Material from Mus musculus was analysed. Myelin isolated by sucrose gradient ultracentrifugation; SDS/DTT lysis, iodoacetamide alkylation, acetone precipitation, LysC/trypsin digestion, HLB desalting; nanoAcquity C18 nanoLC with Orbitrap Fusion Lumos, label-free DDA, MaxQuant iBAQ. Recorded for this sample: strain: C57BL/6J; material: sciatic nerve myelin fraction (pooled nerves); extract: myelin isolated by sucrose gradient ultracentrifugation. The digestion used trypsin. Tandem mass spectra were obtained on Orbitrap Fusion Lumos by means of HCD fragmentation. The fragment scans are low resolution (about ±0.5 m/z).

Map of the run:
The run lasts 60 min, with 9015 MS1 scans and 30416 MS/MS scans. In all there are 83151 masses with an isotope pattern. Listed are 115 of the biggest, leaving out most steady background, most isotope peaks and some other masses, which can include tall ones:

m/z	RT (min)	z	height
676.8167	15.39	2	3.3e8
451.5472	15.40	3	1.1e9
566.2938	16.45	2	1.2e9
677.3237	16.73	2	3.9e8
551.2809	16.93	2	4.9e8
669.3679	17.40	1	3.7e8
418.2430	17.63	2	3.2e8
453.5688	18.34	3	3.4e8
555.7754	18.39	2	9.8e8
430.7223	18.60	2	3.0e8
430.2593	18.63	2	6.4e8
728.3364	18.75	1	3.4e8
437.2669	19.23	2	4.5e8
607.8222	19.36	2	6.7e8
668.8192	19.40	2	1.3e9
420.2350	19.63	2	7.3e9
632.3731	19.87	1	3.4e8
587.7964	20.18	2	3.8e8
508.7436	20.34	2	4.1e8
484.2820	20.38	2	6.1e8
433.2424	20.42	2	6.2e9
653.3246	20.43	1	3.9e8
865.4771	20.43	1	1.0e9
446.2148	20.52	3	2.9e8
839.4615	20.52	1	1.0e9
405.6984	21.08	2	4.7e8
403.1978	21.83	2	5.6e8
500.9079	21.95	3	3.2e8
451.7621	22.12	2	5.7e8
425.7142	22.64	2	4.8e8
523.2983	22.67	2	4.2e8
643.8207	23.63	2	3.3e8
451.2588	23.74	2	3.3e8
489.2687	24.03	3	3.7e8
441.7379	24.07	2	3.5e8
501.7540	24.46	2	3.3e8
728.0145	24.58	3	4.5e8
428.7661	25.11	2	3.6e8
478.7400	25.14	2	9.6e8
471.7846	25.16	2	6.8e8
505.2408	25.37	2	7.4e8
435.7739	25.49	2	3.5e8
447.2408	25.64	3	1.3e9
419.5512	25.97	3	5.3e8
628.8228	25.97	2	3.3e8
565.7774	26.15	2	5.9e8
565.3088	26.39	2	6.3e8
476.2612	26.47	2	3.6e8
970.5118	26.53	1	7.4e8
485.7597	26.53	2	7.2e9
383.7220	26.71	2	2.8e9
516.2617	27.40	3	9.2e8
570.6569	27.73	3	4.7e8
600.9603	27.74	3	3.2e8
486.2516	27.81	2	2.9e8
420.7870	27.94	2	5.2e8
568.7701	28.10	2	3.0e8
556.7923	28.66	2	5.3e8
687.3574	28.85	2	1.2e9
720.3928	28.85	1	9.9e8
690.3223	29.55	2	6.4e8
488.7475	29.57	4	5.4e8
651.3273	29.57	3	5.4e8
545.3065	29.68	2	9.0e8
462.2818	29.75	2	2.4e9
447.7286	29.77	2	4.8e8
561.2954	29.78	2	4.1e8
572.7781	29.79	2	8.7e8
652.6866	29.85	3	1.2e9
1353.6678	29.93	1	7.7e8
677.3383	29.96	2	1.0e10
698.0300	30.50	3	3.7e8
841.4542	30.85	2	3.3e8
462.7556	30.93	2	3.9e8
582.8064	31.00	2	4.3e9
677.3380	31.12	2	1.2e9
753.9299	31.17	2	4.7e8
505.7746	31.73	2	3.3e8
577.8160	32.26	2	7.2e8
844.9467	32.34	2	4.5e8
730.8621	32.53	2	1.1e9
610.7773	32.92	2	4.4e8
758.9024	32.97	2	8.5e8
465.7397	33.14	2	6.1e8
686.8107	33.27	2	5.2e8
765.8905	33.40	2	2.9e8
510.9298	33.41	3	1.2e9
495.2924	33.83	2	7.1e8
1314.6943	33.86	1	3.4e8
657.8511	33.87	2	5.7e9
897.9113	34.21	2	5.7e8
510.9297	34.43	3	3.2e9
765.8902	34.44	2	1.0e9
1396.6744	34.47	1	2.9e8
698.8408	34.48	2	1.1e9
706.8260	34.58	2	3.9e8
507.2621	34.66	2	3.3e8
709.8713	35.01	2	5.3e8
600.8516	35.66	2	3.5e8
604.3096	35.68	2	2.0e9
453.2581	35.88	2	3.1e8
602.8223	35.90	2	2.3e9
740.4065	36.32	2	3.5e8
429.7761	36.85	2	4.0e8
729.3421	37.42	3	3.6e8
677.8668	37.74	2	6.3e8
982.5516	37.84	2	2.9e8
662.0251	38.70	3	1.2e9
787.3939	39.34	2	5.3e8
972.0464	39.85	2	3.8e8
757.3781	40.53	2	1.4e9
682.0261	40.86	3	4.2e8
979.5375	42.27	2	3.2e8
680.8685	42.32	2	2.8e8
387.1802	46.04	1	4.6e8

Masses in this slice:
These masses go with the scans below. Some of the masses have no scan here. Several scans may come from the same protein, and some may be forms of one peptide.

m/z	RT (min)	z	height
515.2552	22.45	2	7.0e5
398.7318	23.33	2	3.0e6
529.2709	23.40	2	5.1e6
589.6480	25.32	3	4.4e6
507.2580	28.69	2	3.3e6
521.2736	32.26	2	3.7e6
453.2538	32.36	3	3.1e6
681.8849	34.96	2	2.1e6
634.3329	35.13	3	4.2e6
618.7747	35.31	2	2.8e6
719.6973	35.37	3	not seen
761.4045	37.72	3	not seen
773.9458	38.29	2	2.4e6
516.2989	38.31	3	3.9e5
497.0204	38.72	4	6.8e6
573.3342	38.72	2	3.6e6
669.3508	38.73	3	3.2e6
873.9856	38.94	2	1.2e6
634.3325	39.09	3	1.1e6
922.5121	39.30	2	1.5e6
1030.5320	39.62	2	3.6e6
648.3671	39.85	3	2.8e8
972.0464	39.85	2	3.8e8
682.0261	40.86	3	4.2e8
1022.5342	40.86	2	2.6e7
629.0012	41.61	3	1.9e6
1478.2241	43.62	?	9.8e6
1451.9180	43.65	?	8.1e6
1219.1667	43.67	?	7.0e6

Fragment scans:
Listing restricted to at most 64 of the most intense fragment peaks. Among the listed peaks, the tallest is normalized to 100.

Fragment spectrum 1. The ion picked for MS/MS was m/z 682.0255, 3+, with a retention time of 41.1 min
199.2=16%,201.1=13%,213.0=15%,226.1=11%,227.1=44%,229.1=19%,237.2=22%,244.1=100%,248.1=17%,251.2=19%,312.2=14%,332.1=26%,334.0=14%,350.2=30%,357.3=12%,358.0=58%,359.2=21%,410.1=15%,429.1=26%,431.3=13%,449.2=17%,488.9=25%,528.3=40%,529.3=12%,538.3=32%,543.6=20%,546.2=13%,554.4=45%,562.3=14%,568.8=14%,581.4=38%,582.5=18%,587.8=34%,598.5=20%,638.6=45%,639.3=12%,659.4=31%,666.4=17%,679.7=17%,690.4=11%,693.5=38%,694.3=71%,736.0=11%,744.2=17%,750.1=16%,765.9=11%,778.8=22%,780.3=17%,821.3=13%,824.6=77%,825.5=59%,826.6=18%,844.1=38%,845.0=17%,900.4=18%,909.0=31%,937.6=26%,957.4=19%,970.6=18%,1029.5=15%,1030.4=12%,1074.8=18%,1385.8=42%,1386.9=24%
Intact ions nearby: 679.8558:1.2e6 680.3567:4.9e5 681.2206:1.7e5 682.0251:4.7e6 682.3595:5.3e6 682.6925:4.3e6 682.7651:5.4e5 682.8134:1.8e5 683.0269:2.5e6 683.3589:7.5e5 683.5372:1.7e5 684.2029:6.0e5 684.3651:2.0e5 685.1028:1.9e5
Ions assigned:
ion	m/z
a2	201.1
y2-H2O	226.1
b2	229.1
y2	244.1
y3	357.3
b3	358.0
b10^2	554.4
y10^2	587.8
y5	598.5
y17^3	638.6
b12^2 or b6	659.4
y12^2	693.5
y14^2	778.8
b14^2	780.3
y7	824.6
y15^2	844.1
y8	937.6
y17^2	957.4
b9	970.6
y9	1074.8
y12	1385.8
y12 13C	1386.9
Shortlist:
1) MPEMAVPDVHLPELQLPK - 99%

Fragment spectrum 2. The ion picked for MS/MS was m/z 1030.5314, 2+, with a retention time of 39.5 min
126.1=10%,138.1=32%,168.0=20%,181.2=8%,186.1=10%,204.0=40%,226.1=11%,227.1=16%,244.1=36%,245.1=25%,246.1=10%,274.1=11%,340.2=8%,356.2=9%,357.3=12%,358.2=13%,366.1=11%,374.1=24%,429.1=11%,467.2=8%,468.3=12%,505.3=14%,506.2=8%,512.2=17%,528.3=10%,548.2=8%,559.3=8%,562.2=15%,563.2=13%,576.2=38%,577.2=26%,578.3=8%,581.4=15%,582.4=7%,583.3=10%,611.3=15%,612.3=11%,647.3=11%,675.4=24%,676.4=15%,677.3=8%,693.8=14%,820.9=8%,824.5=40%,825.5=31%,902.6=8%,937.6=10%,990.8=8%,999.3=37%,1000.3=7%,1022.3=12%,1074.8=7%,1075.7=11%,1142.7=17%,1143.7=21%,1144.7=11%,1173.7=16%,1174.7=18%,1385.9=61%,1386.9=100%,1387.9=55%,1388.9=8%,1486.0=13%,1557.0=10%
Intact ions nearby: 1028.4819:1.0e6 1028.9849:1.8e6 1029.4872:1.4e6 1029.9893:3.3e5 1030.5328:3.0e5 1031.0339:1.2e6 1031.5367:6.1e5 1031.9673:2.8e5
Compared with scan 1, this peptide measures about 15.99 Da heavier. Shared peaks include scan 1's y2, y3, y7, y8, y9 and y12. Moved by the same mass, divided by the ion's charge: that scan's b2 to 245.1, b3 to 374.1, b10^2 to 562.2.
Ions assigned:
ion	m/z
y2-H2O	226.1
b2-H2O or y2-NH3	227.1
y2	244.1
b2	245.1
y3-NH3	340.2
b3-H2O	356.2
y3	357.3
b3	374.1
y4-NH3	468.3
b4	505.3
a5	548.2
b5-NH3	559.3
b10^2	562.2
b5	576.2
y5-NH3	581.4
y5-NH3 13C	582.4
a6	647.3
b6	675.4
y7	824.5
y8	937.6
y9	1074.8
y10	1173.7
y12	1385.9
Shortlist:
1) M[Oxidation]PEMAVPDVHLPELQLPK - 90%
2) MPEM[Oxidation]AVPDVHLPELQLPK - 5%
Same sequence; the site is what is uncertain.

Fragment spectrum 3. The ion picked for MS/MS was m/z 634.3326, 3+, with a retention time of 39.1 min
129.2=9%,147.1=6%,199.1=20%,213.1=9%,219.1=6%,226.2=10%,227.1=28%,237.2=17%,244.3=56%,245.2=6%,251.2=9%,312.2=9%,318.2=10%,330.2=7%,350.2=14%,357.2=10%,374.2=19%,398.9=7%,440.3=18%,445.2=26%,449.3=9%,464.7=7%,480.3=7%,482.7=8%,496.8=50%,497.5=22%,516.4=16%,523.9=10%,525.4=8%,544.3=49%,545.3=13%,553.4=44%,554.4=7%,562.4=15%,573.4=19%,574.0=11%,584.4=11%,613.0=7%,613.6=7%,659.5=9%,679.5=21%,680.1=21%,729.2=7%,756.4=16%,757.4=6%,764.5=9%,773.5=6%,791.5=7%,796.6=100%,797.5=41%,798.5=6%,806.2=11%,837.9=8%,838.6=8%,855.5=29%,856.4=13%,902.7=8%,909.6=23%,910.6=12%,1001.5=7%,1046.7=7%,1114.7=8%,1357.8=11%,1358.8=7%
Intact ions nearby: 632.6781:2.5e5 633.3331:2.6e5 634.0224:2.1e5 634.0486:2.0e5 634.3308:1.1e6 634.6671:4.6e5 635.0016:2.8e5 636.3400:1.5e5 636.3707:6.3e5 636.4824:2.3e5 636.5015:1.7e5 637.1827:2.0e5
Ions assigned:
ion	m/z
y1-H2O	129.2
y1	147.1
a2	199.1
y2-H2O	226.2
b2	227.1
y2	244.3
y3	357.2
b3	374.2
y7^2	398.9
b4	445.2
b9^2	496.8
a5	516.4
y9^2	523.9
b5	544.3
b5 13C	545.3
b10^2	553.4
y10^2	573.4
y5	584.4
b12^2	659.5
y12^2	679.5
y13^2	729.2
b7	756.4
b7 13C	757.4
y7	796.6
y7 13C	797.5
y15^2	837.9
b8	855.5
b8 13C	856.4
y16^2	902.7
y8	909.6
y8 13C	910.6
y9	1046.7
y12	1357.8
y12 13C	1358.8
Shortlist:
1) PEM[Oxidation]AVPDVHLPDVQLPK - 98%

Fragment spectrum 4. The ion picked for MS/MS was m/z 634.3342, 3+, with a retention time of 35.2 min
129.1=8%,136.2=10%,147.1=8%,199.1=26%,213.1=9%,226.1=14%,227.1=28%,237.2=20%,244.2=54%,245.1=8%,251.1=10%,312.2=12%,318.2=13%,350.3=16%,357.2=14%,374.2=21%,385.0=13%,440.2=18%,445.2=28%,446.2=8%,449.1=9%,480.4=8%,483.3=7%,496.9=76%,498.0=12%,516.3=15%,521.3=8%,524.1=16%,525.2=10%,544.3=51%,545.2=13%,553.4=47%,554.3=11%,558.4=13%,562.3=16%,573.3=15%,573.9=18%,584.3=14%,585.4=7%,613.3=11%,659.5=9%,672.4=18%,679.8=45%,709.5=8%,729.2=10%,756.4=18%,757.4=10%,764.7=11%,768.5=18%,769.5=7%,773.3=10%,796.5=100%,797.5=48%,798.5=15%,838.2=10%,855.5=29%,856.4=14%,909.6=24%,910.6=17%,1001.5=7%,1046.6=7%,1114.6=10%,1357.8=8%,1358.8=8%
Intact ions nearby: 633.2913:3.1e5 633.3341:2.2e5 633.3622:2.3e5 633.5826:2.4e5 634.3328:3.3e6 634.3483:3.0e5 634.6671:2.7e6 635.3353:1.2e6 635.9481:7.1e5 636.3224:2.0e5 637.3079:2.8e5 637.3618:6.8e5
Same precursor as scan 3, but 4 min earlier. Recurring here: scan 3's y8, y9, y9^2, y10^2, y12, y12^2, y13^2 and y15^2.
Ions assigned:
ion	m/z
y1-H2O	129.1
y1	147.1
a2	199.1
y2-H2O	226.1
b2	227.1
y2	244.2
y3	357.2
b3	374.2
b4	445.2
b4 13C	446.2
y13-H2O^3	480.4
b9^2	496.9
y9^2	524.1
b5	544.3
b5 13C	545.2
b10^2	553.4
y10^2	573.3
y5	584.3
a6	613.3
b12^2	659.5
y12^2	679.8
y13^2	729.2
b7	756.4
b7 13C	757.4
y14^2	764.7
b14^2	773.3
y7	796.5
y7 13C	797.5
y15^2	838.2
b8	855.5
b8 13C	856.4
y8	909.6
y8 13C	910.6
y9	1046.6
y12	1357.8
y12 13C	1358.8
Shortlist:
1) PEM[Oxidation]AVPDVHLPDVQLPK - 95%

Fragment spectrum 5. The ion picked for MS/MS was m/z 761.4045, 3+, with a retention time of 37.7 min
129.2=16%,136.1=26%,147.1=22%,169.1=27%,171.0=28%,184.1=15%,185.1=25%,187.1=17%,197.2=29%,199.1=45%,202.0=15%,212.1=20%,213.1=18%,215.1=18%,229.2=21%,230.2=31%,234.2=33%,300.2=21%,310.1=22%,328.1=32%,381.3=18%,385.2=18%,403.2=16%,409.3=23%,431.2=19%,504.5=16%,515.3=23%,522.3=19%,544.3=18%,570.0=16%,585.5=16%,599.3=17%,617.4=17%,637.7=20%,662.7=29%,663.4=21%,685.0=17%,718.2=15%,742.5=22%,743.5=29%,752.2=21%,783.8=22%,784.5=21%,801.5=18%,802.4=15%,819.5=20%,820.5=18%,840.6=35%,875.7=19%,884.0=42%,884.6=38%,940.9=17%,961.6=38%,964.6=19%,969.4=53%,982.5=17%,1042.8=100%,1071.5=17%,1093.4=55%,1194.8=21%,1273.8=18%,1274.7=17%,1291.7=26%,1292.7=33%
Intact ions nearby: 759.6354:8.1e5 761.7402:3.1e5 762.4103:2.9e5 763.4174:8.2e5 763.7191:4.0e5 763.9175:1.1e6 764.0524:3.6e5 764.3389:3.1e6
Ions assigned:
ion	m/z
y1	147.1
a2	171.0
b2	199.1
y2	234.2
b3-H2O	328.1
b4-H2O	385.2
b4	403.2
y5-H2O	515.3
y15^2	783.8
a8	801.5
y16^2	840.6
b17^2	875.7
y17^2	884.0
y18^2	940.9
y19^2	969.4
y20^2	1042.8
y11	1071.5
y21^2	1093.4
Shortlist:
1) PTFGLSLLEPRPSGPEAVAESK - 99%

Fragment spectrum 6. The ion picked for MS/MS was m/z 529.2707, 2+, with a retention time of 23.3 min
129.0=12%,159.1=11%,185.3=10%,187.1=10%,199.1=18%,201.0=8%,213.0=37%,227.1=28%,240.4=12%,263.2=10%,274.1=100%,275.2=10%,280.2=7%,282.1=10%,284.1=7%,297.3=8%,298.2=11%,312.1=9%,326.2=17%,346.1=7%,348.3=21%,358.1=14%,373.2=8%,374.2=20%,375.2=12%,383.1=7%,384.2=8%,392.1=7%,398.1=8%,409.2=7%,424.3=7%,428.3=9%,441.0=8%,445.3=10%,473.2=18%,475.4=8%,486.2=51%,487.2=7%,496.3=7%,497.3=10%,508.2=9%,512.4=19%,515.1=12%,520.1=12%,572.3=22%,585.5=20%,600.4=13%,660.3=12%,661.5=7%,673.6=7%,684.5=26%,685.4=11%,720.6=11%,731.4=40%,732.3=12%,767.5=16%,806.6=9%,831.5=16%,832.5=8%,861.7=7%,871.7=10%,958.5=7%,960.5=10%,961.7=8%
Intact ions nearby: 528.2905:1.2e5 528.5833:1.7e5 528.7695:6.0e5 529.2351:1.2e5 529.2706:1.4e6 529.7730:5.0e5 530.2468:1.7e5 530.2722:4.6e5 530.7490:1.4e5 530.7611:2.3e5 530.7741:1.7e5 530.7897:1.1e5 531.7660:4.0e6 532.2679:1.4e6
Ions assigned:
ion	m/z
a2	199.1
b2	227.1
y2	274.1
y5-H2O^2	284.1
a3	346.1
b3	374.2
b4	473.2
y4	486.2
y4 13C	487.2
b5	572.3
y5	585.5
y6	684.5
y6 13C	685.4
y7	831.5
y7 13C	832.5
y8	960.5
Shortlist:
1) PEM[Oxidation]VVPDVR - 99%

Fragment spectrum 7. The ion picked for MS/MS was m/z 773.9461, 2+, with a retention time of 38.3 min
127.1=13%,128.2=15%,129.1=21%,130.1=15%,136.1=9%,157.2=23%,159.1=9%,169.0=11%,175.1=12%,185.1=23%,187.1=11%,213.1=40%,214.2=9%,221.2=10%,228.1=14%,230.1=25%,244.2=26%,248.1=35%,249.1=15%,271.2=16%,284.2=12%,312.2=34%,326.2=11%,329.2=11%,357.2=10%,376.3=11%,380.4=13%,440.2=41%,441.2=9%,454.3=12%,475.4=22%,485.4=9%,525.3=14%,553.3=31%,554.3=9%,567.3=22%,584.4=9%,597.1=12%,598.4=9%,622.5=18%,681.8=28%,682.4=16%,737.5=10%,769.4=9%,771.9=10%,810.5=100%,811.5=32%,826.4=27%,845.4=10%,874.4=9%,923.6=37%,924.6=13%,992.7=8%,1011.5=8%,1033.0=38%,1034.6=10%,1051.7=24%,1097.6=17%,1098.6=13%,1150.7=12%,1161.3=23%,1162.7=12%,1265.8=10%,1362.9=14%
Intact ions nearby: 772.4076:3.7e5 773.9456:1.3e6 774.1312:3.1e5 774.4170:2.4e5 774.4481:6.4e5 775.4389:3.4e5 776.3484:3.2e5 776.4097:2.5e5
Ions assigned:
ion	m/z
y1-H2O	129.1
a2	157.2
b2	185.1
y2	244.2
y3	357.2
y4	485.4
y5	584.4
y12^2	681.8
b7	737.5
y7	810.5
y7 13C	811.5
y8	923.6
y8 13C	924.6
y9-NH3 or a10	1034.6
y9	1051.7
y10	1150.7
a11	1162.7
y11	1265.8
y12	1362.9
Shortlist:
1) AIPDVQLPEVQLPK - 99%

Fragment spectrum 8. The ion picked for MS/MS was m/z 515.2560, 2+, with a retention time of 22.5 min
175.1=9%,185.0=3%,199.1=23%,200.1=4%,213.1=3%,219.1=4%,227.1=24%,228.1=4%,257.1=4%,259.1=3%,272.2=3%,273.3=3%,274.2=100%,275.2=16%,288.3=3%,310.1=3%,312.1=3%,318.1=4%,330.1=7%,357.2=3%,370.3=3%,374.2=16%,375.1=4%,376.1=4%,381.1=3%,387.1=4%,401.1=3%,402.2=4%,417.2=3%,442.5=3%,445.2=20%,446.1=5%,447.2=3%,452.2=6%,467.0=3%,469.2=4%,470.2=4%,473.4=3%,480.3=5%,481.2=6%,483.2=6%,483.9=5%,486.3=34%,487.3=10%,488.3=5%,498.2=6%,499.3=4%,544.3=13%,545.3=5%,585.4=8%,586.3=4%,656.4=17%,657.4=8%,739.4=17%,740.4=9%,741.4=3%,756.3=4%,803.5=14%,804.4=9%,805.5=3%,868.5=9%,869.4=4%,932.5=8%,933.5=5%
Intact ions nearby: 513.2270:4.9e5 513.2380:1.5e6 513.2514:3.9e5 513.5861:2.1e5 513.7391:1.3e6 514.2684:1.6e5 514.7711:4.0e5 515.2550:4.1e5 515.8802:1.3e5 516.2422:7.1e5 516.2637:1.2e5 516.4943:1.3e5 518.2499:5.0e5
Ions assigned:
ion	m/z
y1	175.1
a2	199.1
b2	227.1
y2-NH3	257.1
y2	274.2
b3	374.2
b3 13C	375.1
y7^2	402.2
a4	417.2
b4	445.2
b4 13C	446.1
y4-NH3	469.2
y4	486.3
y4 13C	487.3
b5	544.3
b5 13C	545.3
y5	585.4
y5 13C	586.3
y6	656.4
y6 13C	657.4
b7	756.3
y7	803.5
y7 13C	804.4
y8	932.5
y8 13C	933.5
Shortlist:
1) PEM[Oxidation]AVPDVR - 99%

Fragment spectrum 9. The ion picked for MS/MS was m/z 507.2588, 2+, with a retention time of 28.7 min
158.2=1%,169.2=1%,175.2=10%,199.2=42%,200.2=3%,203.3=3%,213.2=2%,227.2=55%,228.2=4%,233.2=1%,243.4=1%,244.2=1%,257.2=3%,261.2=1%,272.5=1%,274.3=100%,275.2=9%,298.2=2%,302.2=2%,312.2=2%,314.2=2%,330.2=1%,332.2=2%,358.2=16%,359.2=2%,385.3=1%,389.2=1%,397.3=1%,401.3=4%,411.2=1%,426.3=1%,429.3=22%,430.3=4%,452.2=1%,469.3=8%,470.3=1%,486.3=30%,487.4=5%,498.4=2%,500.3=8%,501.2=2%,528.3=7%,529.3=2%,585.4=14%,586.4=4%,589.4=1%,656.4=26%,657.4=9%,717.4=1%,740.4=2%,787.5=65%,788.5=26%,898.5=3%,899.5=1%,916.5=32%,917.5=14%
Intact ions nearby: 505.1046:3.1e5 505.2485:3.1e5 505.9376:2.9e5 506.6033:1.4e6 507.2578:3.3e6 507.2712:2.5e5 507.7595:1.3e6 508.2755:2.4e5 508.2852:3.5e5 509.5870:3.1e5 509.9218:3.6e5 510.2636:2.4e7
Relative to scan 8, the neutral mass is about 15.99 Da lighter. Recurring here: scan 8's b2, y1, y2, y4, y5 and y6. Shifted by that mass: scan 8's b3 to 358.2, b4 to 429.3, b5 to 528.3, y7 to 787.5, y8 to 916.5.
Ions assigned:
ion	m/z
y1	175.2
a2	199.2
b2	227.2
y2-NH3	257.2
y2	274.3
b3	358.2
b3 13C	359.2
a4	401.3
b4	429.3
b4 13C	430.3
y4-NH3	469.3
y4-NH3 13C	470.3
y4	486.3
y4 13C	487.4
a5	500.3
b5	528.3
b5 13C	529.3
y5	585.4
y5 13C	586.4
y6	656.4
y6 13C	657.4
y7	787.5
y7 13C	788.5
y8-H2O	898.5
y8	916.5
y8 13C	917.5
Shortlist:
1) PEMAVPDVR - 99%

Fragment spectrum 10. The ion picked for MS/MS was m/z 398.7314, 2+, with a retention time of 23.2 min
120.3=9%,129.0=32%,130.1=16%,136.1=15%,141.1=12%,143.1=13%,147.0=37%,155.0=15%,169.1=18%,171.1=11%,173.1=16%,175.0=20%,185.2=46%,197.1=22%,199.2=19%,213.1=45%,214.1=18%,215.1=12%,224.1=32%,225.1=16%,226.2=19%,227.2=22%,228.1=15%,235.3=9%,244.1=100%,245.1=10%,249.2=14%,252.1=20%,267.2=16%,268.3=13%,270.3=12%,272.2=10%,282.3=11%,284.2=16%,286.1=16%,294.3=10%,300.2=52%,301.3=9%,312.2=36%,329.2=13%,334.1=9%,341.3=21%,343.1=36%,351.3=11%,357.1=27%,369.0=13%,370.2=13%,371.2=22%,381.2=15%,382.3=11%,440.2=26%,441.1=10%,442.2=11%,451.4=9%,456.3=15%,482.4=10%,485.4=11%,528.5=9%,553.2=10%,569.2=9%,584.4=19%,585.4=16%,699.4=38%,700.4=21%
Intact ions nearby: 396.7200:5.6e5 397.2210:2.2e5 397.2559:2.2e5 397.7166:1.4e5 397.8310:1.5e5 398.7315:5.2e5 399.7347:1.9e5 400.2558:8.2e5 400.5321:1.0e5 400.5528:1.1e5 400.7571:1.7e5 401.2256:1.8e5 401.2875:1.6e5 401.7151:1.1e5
Against scan 3, this peptide measures about 1104.53 Da lighter. The peaks in common include scan 3's y1, y2, y3 and y5.
Ions assigned:
ion	m/z
y1-H2O	129.0
y1	147.0
a2	185.2
b2	213.1
y2	244.1
a3	284.2
b3-H2O	294.3
b3	312.2
y3	357.1
b4	440.2
b4 13C	441.1
y4	485.4
b5	553.2
y5	584.4
y6	699.4
y6 13C	700.4
Shortlist:
1) PDVQLPK - 99%

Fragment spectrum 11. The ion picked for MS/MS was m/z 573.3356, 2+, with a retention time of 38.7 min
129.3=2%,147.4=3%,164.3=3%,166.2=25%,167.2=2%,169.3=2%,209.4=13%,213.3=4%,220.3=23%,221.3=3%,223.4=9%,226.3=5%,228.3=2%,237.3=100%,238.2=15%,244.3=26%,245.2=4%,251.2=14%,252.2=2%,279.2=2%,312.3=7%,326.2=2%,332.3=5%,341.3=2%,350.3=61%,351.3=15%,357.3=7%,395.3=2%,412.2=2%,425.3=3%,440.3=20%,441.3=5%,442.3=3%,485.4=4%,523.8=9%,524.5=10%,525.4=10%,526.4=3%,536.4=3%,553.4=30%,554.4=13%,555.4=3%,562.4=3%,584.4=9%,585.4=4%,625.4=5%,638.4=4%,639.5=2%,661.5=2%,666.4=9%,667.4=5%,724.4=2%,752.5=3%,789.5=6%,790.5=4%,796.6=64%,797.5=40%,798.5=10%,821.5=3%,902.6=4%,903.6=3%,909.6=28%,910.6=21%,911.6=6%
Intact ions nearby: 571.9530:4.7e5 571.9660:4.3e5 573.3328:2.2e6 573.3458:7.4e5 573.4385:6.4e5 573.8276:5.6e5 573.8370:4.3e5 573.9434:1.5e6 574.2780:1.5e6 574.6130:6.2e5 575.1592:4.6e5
Compared with scan 10, the neutral mass is about 349.21 Da heavier. Recurring here: that scan's y2, y3, y4 and y5. Shifted by that mass: scan 10's b2 to 562.4 (b5 here), b3 to 661.5 (b6 here), b4 to 789.5 (b7 here), b5 to 902.6 (b8 here).
Ions assigned:
ion	m/z
b2	237.3
y2	244.3
b3-H2O	332.3
b3	350.3
b3 13C	351.3
y3	357.3
y4	485.4
y9^2	523.8
b5	562.4
y5	584.4
y5 13C	585.4
b6	661.5
b7	789.5
y7	796.6
y7 13C	797.5
b8	902.6
y8	909.6
Shortlist:
1) VHLPDVQLPK - 99%

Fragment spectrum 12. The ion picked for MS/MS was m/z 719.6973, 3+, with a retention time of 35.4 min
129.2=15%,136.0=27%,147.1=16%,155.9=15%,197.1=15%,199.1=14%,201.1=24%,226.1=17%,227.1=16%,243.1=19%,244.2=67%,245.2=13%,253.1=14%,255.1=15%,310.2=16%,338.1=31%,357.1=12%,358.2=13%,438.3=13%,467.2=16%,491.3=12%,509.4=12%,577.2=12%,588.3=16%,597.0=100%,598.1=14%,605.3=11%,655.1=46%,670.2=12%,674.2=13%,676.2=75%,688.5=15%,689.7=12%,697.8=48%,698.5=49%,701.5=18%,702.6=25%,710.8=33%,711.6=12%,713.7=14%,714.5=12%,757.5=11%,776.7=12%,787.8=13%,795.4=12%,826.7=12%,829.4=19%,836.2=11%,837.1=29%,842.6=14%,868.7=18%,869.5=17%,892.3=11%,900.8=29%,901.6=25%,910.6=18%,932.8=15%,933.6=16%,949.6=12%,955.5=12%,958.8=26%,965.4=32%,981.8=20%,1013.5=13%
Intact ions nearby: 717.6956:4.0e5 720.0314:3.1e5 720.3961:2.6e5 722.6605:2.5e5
Ions assigned:
ion	m/z
y1-H2O	129.2
y1	147.1
a2	201.1
y2-H2O	226.1
y2	244.2
y3	357.1
b3	358.2
y10^2	597.0
b11^2	674.2
y17^3	676.2
y13^2	776.7
b13^2	787.8
b14^2	837.1
y15^2 or b15^2	900.8
b8 or y16^2	965.4
y17^2	1013.5
Shortlist:
1) MPEM[Oxidation]TM[Oxidation]PDIRLPEVQLPK - 75%
2) M[Oxidation]PEMTM[Oxidation]PDIRLPEVQLPK - 25%
Same sequence; the site is what is uncertain.

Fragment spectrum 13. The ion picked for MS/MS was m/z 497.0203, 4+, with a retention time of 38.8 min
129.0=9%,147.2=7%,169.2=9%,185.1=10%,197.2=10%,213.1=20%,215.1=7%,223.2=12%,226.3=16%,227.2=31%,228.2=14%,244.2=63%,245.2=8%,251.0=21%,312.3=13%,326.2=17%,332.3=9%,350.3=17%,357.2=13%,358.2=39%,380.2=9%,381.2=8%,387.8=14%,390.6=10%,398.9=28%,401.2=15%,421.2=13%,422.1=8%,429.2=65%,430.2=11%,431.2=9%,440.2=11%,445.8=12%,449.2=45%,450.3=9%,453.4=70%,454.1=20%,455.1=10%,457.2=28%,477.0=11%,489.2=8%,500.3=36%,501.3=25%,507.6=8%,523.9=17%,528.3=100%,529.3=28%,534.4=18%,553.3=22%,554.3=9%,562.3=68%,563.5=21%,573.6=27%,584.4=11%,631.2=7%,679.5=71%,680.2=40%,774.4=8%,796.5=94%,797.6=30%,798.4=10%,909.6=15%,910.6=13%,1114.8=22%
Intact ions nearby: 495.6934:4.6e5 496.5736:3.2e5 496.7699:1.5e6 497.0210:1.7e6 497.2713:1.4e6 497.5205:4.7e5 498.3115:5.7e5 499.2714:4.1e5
Ions assigned:
ion	m/z
y1-H2O	129.0
y1	147.2
a2	169.2
b2	197.2
y2	244.2
b3	326.2
y3	357.2
y7^2	398.9
y11^3	421.2
y12^3	453.4
b4	457.2
y9^2	523.9
b5	528.3
b5 13C	529.3
y10^2	573.6
y5	584.4
y11^2	631.2
y12^2	679.5
y7	796.5
y7 13C	797.6
y8	909.6
Shortlist:
1) VPEMAVPDVHLPDVQLPK selected as M+1 - 99%

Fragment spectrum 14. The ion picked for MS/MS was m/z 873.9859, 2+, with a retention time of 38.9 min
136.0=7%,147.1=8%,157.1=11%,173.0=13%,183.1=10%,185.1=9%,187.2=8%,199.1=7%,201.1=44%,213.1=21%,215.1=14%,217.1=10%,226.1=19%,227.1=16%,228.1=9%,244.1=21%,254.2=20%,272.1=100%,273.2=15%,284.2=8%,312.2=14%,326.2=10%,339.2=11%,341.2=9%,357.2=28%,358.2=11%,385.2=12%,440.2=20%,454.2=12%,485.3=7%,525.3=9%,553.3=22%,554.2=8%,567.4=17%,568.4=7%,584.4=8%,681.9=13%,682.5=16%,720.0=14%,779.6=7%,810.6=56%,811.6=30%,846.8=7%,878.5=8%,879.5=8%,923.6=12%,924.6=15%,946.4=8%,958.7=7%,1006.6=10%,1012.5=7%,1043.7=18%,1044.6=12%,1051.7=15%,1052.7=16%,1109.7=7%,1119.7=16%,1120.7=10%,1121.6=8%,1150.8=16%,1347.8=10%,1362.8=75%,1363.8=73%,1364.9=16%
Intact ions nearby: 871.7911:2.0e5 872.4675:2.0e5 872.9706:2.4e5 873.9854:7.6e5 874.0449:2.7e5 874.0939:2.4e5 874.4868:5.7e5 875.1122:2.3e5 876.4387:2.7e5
Relative to scan 7, the neutral mass is about 200.08 Da heavier. Shared peaks include that scan's y4, y5, y7, y8, y9, y10, y12 and y12^2. Moved by the same mass: that scan's b2 to 385.2 (b4 here).
Ions assigned:
ion	m/z
y1	147.1
a2	173.0
b2-H2O	183.1
b2	201.1
y2-H2O	226.1
y2 or a3	244.1
b3-H2O	254.2
b3	272.1
y3-H2O	339.2
y3 or a4	357.2
b4	385.2
a5	454.2
y4	485.3
y5-NH3	567.4
y5-NH3 13C	568.4
y5	584.4
y12^2	681.9
y7	810.6
y7 13C	811.6
y8	923.6
a10	1006.6
y9	1051.7
y10	1150.8
y12	1362.8
y12 13C	1363.8
Shortlist:
1) EAAIPDVQLPEVQLPK - 99%

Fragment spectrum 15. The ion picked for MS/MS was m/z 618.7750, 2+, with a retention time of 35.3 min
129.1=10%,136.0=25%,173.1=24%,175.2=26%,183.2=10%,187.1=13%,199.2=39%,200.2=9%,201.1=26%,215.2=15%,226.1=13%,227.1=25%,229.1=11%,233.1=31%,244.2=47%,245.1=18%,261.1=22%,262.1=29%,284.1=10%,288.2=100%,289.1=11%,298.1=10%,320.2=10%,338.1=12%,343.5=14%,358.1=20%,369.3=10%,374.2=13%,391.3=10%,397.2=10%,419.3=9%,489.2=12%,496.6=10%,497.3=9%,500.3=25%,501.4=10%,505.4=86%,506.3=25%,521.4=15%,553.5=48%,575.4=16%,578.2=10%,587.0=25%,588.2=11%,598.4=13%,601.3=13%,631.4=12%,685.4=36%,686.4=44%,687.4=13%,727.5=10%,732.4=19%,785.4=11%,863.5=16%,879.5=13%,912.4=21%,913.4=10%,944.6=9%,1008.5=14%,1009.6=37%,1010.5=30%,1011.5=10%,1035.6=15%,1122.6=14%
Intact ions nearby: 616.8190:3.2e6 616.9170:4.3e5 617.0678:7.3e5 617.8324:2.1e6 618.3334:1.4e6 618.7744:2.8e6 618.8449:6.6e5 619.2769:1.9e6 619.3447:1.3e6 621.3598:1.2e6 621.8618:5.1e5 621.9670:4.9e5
Ions assigned:
ion	m/z
y1	175.2
a2	201.1
b2	229.1
y2	288.2
b3	358.1
y4	500.3
y4 13C	501.4
y9^2	553.5
b5-H2O	588.2
y5	631.4
y6	732.4
y7	879.5
y8	1008.5
Shortlist:
1) MPEM[Oxidation]TMPDIR - 95%

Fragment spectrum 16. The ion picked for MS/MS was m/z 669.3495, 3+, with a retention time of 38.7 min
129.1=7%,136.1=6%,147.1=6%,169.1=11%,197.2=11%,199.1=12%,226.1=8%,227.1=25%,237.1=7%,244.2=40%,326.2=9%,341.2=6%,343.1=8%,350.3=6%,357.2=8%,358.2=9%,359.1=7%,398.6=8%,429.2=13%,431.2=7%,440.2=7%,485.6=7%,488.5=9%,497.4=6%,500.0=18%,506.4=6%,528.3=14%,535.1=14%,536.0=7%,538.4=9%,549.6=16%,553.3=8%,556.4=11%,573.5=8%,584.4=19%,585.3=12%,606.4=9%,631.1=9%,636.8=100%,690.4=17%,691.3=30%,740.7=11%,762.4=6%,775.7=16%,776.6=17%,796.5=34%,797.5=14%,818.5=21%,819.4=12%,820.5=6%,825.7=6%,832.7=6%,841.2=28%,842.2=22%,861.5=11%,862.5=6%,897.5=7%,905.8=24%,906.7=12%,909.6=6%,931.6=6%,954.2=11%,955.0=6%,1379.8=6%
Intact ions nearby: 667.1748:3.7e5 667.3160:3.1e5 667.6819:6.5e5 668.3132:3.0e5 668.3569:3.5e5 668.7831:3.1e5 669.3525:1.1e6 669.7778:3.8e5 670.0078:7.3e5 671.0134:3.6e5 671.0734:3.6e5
Against scan 11, this peptide measures about 860.37 Da heavier. The two peak together, so the shorter may have broken off the longer in the ion source. Shared peaks include scan 11's y2, y3, y5, y7 and y8. Moved by the same mass, divided by the ion's charge: that scan's y9^2 to 954.2 (y17^2 here).
Ions assigned:
ion	m/z
y1-H2O	129.1
y1	147.1
a2	169.1
b2	197.2
y2-H2O	226.1
y2-NH3	227.1
y2	244.2
b3	326.2
y6^2	350.3
y3	357.2
a4	429.2
b8^2	431.2
b4-NH3	440.2
b5	528.3
b10^2	549.6
y10^2	573.5
y5	584.4
y12^2	690.4
y14^2	775.7
y7	796.5
y7 13C	797.5
b15^2	825.7
y15^2	841.2
b8	861.5
b8 13C	862.5
y16^2	905.8
y8	909.6
y17^2	954.2
y12	1379.8
Shortlist:
1) VPEMAVPDVHLPDVQLPK plus a sodium ion in place of a proton (+21.982 Da), site not determined - 90%

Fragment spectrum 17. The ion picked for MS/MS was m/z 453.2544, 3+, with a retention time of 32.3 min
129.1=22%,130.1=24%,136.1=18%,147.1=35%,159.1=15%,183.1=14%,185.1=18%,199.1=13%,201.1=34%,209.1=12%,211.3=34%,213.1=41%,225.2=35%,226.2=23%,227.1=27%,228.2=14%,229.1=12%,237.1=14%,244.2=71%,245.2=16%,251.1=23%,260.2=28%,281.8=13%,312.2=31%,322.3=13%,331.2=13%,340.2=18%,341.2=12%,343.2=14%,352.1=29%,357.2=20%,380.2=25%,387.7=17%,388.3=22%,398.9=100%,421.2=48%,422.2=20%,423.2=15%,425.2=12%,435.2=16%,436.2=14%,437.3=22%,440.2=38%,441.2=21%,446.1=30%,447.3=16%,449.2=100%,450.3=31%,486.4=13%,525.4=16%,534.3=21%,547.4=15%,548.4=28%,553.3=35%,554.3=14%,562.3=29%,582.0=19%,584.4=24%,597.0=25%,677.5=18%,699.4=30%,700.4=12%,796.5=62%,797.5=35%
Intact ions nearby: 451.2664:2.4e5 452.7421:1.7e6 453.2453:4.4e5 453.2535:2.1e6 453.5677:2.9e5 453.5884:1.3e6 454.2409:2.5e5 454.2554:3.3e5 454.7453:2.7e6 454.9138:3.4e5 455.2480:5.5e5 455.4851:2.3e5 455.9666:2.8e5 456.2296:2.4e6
Against scan 11, this peptide measures about 212.08 Da heavier. The peaks in common include that scan's y2, y3, y5 and y7. Moved by the same mass: scan 11's b2 to 449.2 (b4 here), b3 to 562.3 (b5 here).
Ions assigned:
ion	m/z
y1-H2O	129.1
y1-NH3	130.1
y1	147.1
a2	185.1
b2	213.1
b4^2	225.2
y2-NH3	227.1
y2	244.2
b5^2	281.8
b3	312.2
y3-NH3	340.2
y3	357.2
b7^2	387.7
y7^2	398.9
y11^3 or a4	421.2
b8^2	437.3
b4	449.2
b4 13C	450.3
a5	534.3
b5	562.3
y5	584.4
y6	699.4
y6 13C	700.4
y7	796.5
y7 13C	797.5
Shortlist:
1) PDVHLPDVQLPK - 99%

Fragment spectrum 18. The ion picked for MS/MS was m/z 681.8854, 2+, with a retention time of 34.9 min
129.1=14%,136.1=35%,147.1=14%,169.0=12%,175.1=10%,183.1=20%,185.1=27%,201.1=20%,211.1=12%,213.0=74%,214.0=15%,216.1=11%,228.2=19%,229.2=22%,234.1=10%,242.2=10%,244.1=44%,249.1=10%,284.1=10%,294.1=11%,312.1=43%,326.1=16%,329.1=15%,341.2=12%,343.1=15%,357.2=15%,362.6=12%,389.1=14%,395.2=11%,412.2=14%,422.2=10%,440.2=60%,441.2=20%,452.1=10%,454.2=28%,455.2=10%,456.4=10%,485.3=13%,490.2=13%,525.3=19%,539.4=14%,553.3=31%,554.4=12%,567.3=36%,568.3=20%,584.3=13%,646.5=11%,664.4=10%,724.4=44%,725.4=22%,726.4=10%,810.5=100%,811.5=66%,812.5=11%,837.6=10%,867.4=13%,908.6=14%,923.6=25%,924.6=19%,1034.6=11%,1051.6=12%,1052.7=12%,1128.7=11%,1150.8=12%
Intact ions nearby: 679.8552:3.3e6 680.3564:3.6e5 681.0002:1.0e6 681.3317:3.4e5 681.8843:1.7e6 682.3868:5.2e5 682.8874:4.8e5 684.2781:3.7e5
Against scan 7, the neutral mass is about 184.12 Da lighter. Shared peaks include scan 7's y2, y3, y4, y5, y7, y8, y9 and y10. Shifted by that mass: that scan's b7 to 553.3 (b5 here).
Ions assigned:
ion	m/z
y1-H2O	129.1
y1	147.1
a2	185.1
b2	213.0
y2	244.1
a3	284.1
b3-H2O	294.1
b3	312.1
y3	357.2
a4	412.2
b4-H2O	422.2
b4	440.2
b4 13C	441.2
y4	485.3
a5	525.3
b5	553.3
b5 13C	554.4
y5-NH3 or y10-H2O^2	567.3
y5	584.3
y7	810.5
y7 13C	811.5
y8	923.6
y8 13C	924.6
y9	1051.6
y10	1150.8
Shortlist:
1) PDVQLPEVQLPK - 99%

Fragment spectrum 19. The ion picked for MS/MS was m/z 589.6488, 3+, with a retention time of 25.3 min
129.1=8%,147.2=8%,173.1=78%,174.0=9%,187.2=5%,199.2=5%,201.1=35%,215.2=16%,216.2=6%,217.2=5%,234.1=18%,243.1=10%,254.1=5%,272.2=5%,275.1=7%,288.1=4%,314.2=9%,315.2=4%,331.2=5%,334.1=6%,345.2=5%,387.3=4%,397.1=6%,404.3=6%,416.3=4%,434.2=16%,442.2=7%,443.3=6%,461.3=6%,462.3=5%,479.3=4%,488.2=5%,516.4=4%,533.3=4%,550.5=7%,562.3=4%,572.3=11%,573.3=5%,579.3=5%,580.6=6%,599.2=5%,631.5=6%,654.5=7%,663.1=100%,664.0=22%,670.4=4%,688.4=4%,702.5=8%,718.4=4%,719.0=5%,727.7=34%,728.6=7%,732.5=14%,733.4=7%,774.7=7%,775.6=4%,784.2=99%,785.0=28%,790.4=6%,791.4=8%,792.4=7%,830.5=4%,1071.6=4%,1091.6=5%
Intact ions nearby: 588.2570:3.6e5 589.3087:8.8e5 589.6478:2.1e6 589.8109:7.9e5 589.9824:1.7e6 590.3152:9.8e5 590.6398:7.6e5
Compared with scan 5, this peptide measures about 515.27 Da lighter. Shared peaks include that scan's y1, y2, y11 and y15^2.
Ions assigned:
ion	m/z
y1-H2O	129.1
y1	147.2
a2	173.1
b2	201.1
y2	234.1
b3	314.2
y3-H2O	345.2
y4	434.2
y5	533.3
y13^2	663.1
y14^2	727.7
y15^2	784.2
y8	830.5
y11	1071.6
Shortlist:
1) SLLEPRPSGPEAVAESK - 99%

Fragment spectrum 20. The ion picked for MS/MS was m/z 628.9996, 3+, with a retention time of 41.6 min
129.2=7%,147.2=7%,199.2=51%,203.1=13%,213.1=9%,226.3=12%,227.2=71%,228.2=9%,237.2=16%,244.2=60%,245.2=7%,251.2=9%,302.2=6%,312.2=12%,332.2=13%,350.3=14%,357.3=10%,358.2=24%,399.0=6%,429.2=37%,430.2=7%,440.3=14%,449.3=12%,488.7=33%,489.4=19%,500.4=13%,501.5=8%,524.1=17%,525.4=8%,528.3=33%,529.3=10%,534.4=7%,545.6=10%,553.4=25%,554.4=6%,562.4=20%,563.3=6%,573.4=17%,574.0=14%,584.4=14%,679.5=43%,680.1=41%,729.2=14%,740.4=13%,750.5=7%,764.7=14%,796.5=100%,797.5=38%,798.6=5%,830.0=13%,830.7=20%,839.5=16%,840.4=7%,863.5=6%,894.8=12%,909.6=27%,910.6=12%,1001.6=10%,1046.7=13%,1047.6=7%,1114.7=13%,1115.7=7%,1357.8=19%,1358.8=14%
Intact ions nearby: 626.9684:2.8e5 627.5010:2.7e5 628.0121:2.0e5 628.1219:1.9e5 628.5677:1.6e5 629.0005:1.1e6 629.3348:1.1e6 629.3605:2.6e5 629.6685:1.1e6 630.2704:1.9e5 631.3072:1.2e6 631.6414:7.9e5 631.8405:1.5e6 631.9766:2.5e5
Compared with scan 3, the neutral mass is about 16.00 Da lighter. Shared peaks include that scan's y7^2, y8, y9, y9^2, y10^2, y12, y12^2 and y13^2. Moved by the same mass: that scan's b3 to 358.2, b4 to 429.2, b5 to 528.3, b7 to 740.4, b8 to 839.5.
Ions assigned:
ion	m/z
y1-H2O	129.2
y1	147.2
a2	199.2
y2-H2O	226.3
b2	227.2
y2	244.2
y6^2	350.3
y3	357.3
b3	358.2
y7^2	399.0
b4	429.2
b4 13C	430.2
b9^2	488.7
y9^2	524.1
b5	528.3
b5 13C	529.3
b10^2	545.6
y10^2	573.4
y5	584.4
y12^2	679.5
y13^2	729.2
b7	740.4
y14^2	764.7
y7	796.5
y7 13C	797.5
y15^2	830.0
b8	839.5
b8 13C	840.4
y16^2	894.8
y8	909.6
y8 13C	910.6
y9	1046.7
y9 13C	1047.6
y12	1357.8
y12 13C	1358.8
Shortlist:
1) PEMAVPDVHLPDVQLPK - 99%

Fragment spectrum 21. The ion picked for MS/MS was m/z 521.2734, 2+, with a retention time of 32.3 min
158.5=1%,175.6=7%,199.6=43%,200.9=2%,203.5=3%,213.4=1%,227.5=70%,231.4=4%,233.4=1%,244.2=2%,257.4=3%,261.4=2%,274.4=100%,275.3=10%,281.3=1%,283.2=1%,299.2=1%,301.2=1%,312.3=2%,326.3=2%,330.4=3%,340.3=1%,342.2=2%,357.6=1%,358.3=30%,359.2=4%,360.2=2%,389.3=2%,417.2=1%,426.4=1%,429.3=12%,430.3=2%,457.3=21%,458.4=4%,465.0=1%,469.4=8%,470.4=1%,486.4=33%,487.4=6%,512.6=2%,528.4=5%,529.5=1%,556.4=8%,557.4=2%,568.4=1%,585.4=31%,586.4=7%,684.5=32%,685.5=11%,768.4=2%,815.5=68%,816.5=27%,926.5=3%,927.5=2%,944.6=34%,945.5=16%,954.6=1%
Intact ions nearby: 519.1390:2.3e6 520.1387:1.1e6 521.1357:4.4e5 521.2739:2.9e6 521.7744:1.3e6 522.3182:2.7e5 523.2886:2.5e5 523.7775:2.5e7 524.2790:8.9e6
Compared with scan 6, this peptide measures about 15.99 Da lighter. Shared peaks include that scan's y2, y4, y5 and y6. Shifted by that mass: that scan's b3 to 358.3, b4 to 457.3, b5 to 556.4, y7 to 815.5, y8 to 944.6.
Ions assigned:
ion	m/z
y2-NH3	257.4
y2	274.4
a3	330.4
b3	358.3
b3 13C	359.2
y3	389.3
a4	429.3
b4	457.3
b4 13C	458.4
y4-NH3	469.4
y4-NH3 13C	470.4
y4	486.4
y4 13C	487.4
precursor-H2O^2	512.6
a5	528.4
b5	556.4
b5 13C	557.4
y5	585.4
y5 13C	586.4
y6	684.5
y6 13C	685.5
y7	815.5
y7 13C	816.5
y8-H2O	926.5
y8	944.6
y8 13C	945.5
Shortlist:
1) PEMVVPDVR - 99%

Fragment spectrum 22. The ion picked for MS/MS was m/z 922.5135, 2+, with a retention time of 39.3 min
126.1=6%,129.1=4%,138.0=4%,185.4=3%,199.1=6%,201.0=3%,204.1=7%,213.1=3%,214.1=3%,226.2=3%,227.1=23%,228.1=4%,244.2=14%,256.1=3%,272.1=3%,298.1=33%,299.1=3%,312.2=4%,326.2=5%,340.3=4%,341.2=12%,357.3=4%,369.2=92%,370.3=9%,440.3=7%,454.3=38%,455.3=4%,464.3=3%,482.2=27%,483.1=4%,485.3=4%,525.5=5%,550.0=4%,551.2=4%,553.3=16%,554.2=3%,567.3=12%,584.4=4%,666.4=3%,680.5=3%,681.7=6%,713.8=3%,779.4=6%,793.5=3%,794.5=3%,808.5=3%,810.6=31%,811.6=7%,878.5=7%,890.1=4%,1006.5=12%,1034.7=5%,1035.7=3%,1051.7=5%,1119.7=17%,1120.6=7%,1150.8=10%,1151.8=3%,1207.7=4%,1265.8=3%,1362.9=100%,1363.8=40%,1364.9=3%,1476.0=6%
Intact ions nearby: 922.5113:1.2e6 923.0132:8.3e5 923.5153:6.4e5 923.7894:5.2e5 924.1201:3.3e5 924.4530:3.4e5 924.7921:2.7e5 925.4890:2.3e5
Against scan 14, the neutral mass is about 97.06 Da heavier. Recurring here: that scan's y4, y5, y7, y9, y10 and y12. Moved by the same mass: that scan's b2 to 298.1 (b3 here), b3 to 369.2 (b4 here), b4 to 482.2 (b5 here), y1 to 244.2 (y2 here).
Ions assigned:
ion	m/z
y1-H2O	129.1
a2	199.1
y2-H2O	226.2
b2	227.1
y2	244.2
b3	298.1
y3-NH3	340.3
a4	341.2
y3	357.3
b4	369.2
b4 13C	370.3
a5	454.3
b5-H2O	464.3
b5	482.2
b5 13C	483.1
y4	485.3
y5-NH3	567.3
y5	584.4
a7	666.4
y7	810.6
y7 13C	811.6
a10	1006.5
y9	1051.7
y10	1150.8
y10 13C	1151.8
y11	1265.8
y12	1362.9
y12 13C	1363.8
y13	1476.0
Shortlist:
1) PEAAIPDVQLPEVQLPK - 99%

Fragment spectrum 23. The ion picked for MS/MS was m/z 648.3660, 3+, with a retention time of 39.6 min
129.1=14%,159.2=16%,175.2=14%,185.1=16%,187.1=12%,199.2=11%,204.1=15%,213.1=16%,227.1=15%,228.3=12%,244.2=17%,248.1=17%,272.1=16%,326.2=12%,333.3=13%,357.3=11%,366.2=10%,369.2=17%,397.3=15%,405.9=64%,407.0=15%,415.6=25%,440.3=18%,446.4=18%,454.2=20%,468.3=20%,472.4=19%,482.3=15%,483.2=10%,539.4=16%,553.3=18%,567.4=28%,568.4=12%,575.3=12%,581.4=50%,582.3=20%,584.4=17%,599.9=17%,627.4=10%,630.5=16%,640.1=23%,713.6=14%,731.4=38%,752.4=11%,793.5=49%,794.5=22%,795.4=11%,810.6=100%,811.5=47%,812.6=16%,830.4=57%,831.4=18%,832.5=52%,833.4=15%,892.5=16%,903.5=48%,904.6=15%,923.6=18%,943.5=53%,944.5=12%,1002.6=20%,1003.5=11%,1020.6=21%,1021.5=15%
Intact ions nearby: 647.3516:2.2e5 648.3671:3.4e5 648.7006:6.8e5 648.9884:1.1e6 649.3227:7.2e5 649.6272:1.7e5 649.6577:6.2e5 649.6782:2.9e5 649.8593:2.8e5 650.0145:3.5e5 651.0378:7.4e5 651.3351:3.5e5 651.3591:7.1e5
Compared with scan 22, this peptide measures about 99.06 Da heavier. Recurring here: that scan's y2, y3, y5 and y7. Shifted by that mass: that scan's b2 to 326.2 (b3 here), b3 to 397.3 (b4 here), b4 to 468.3 (b5 here), b5 to 581.4 (b6 here).
Ions assigned:
ion	m/z
y1-H2O	129.1
y2	244.2
b3	326.2
y3	357.3
b4	397.3
y7^2	405.9
a5	440.3
b5	468.3
b6	581.4
b6 13C	582.3
y5	584.4
y6	713.6
b8	793.5
b8 13C	794.5
y7	810.6
y7 13C	811.5
b9	892.5
y8	923.6
b10-H2O	1002.6
b10-H2O 13C	1003.5
b10	1020.6
b10 13C	1021.5
Shortlist:
1) VPEAAIPDVQLPEVQLPK - 99%

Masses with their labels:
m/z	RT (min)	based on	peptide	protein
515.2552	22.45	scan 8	PEM[Oxidation]AVPDVR	Prx
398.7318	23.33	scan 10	PDVQLPK	Prx
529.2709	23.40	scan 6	PEM[Oxidation]VVPDVR	Prx
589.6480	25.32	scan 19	SLLEPRPSGPEAVAESK	Prx
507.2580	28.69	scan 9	PEMAVPDVR	Prx
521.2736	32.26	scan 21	PEMVVPDVR	Prx
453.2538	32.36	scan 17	PDVHLPDVQLPK	Prx
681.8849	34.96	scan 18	PDVQLPEVQLPK	Prx
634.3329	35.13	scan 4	PEM[Oxidation]AVPDVHLPDVQLPK	Prx
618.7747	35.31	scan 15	MPEM[Oxidation]TMPDIR	Prx
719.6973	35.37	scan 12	MPEM[Oxidation]TM[Oxidation]PDIRLPEVQLPK (site uncertain)	Prx
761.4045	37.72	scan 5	PTFGLSLLEPRPSGPEAVAESK	Prx
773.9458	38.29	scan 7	AIPDVQLPEVQLPK	Prx
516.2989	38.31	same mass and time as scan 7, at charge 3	AIPDVQLPEVQLPK	Prx
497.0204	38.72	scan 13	VPEMAVPDVHLPDVQLPK selected as M+1	Prx
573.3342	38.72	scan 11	VHLPDVQLPK	Prx
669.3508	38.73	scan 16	VPEMAVPDVHLPDVQLPK + a sodium ion in place of a proton (+21.982 Da) (site open)	Prx
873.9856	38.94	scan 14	EAAIPDVQLPEVQLPK	Prx
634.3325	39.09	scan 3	PEM[Oxidation]AVPDVHLPDVQLPK	Prx
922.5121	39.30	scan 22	PEAAIPDVQLPEVQLPK	Prx
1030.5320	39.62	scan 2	M[Oxidation]PEMAVPDVHLPELQLPK (site uncertain)	Prx
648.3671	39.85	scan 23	VPEAAIPDVQLPEVQLPK	Prx
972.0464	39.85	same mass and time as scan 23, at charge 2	VPEAAIPDVQLPEVQLPK	Prx
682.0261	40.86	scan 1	MPEMAVPDVHLPELQLPK	Prx
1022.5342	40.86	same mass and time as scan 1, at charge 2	MPEMAVPDVHLPELQLPK	Prx
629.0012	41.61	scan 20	PEMAVPDVHLPDVQLPK	Prx
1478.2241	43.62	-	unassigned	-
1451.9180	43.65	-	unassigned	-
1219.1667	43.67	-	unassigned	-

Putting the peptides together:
- Scans 1, 2, 3, 4, 5, 6, 7, 8, 9, 10, 11, 12, 13, 14, 15, 16, 17, 18, 19, 20, 21, 22 and 23: 17 peptides of Periaxin (Prx, O55103). These scans cover residues 394-415, 456-473, 483-491, 514-530, 539-556, 571-579, 596-613 and 648-665 of its 1391 residues.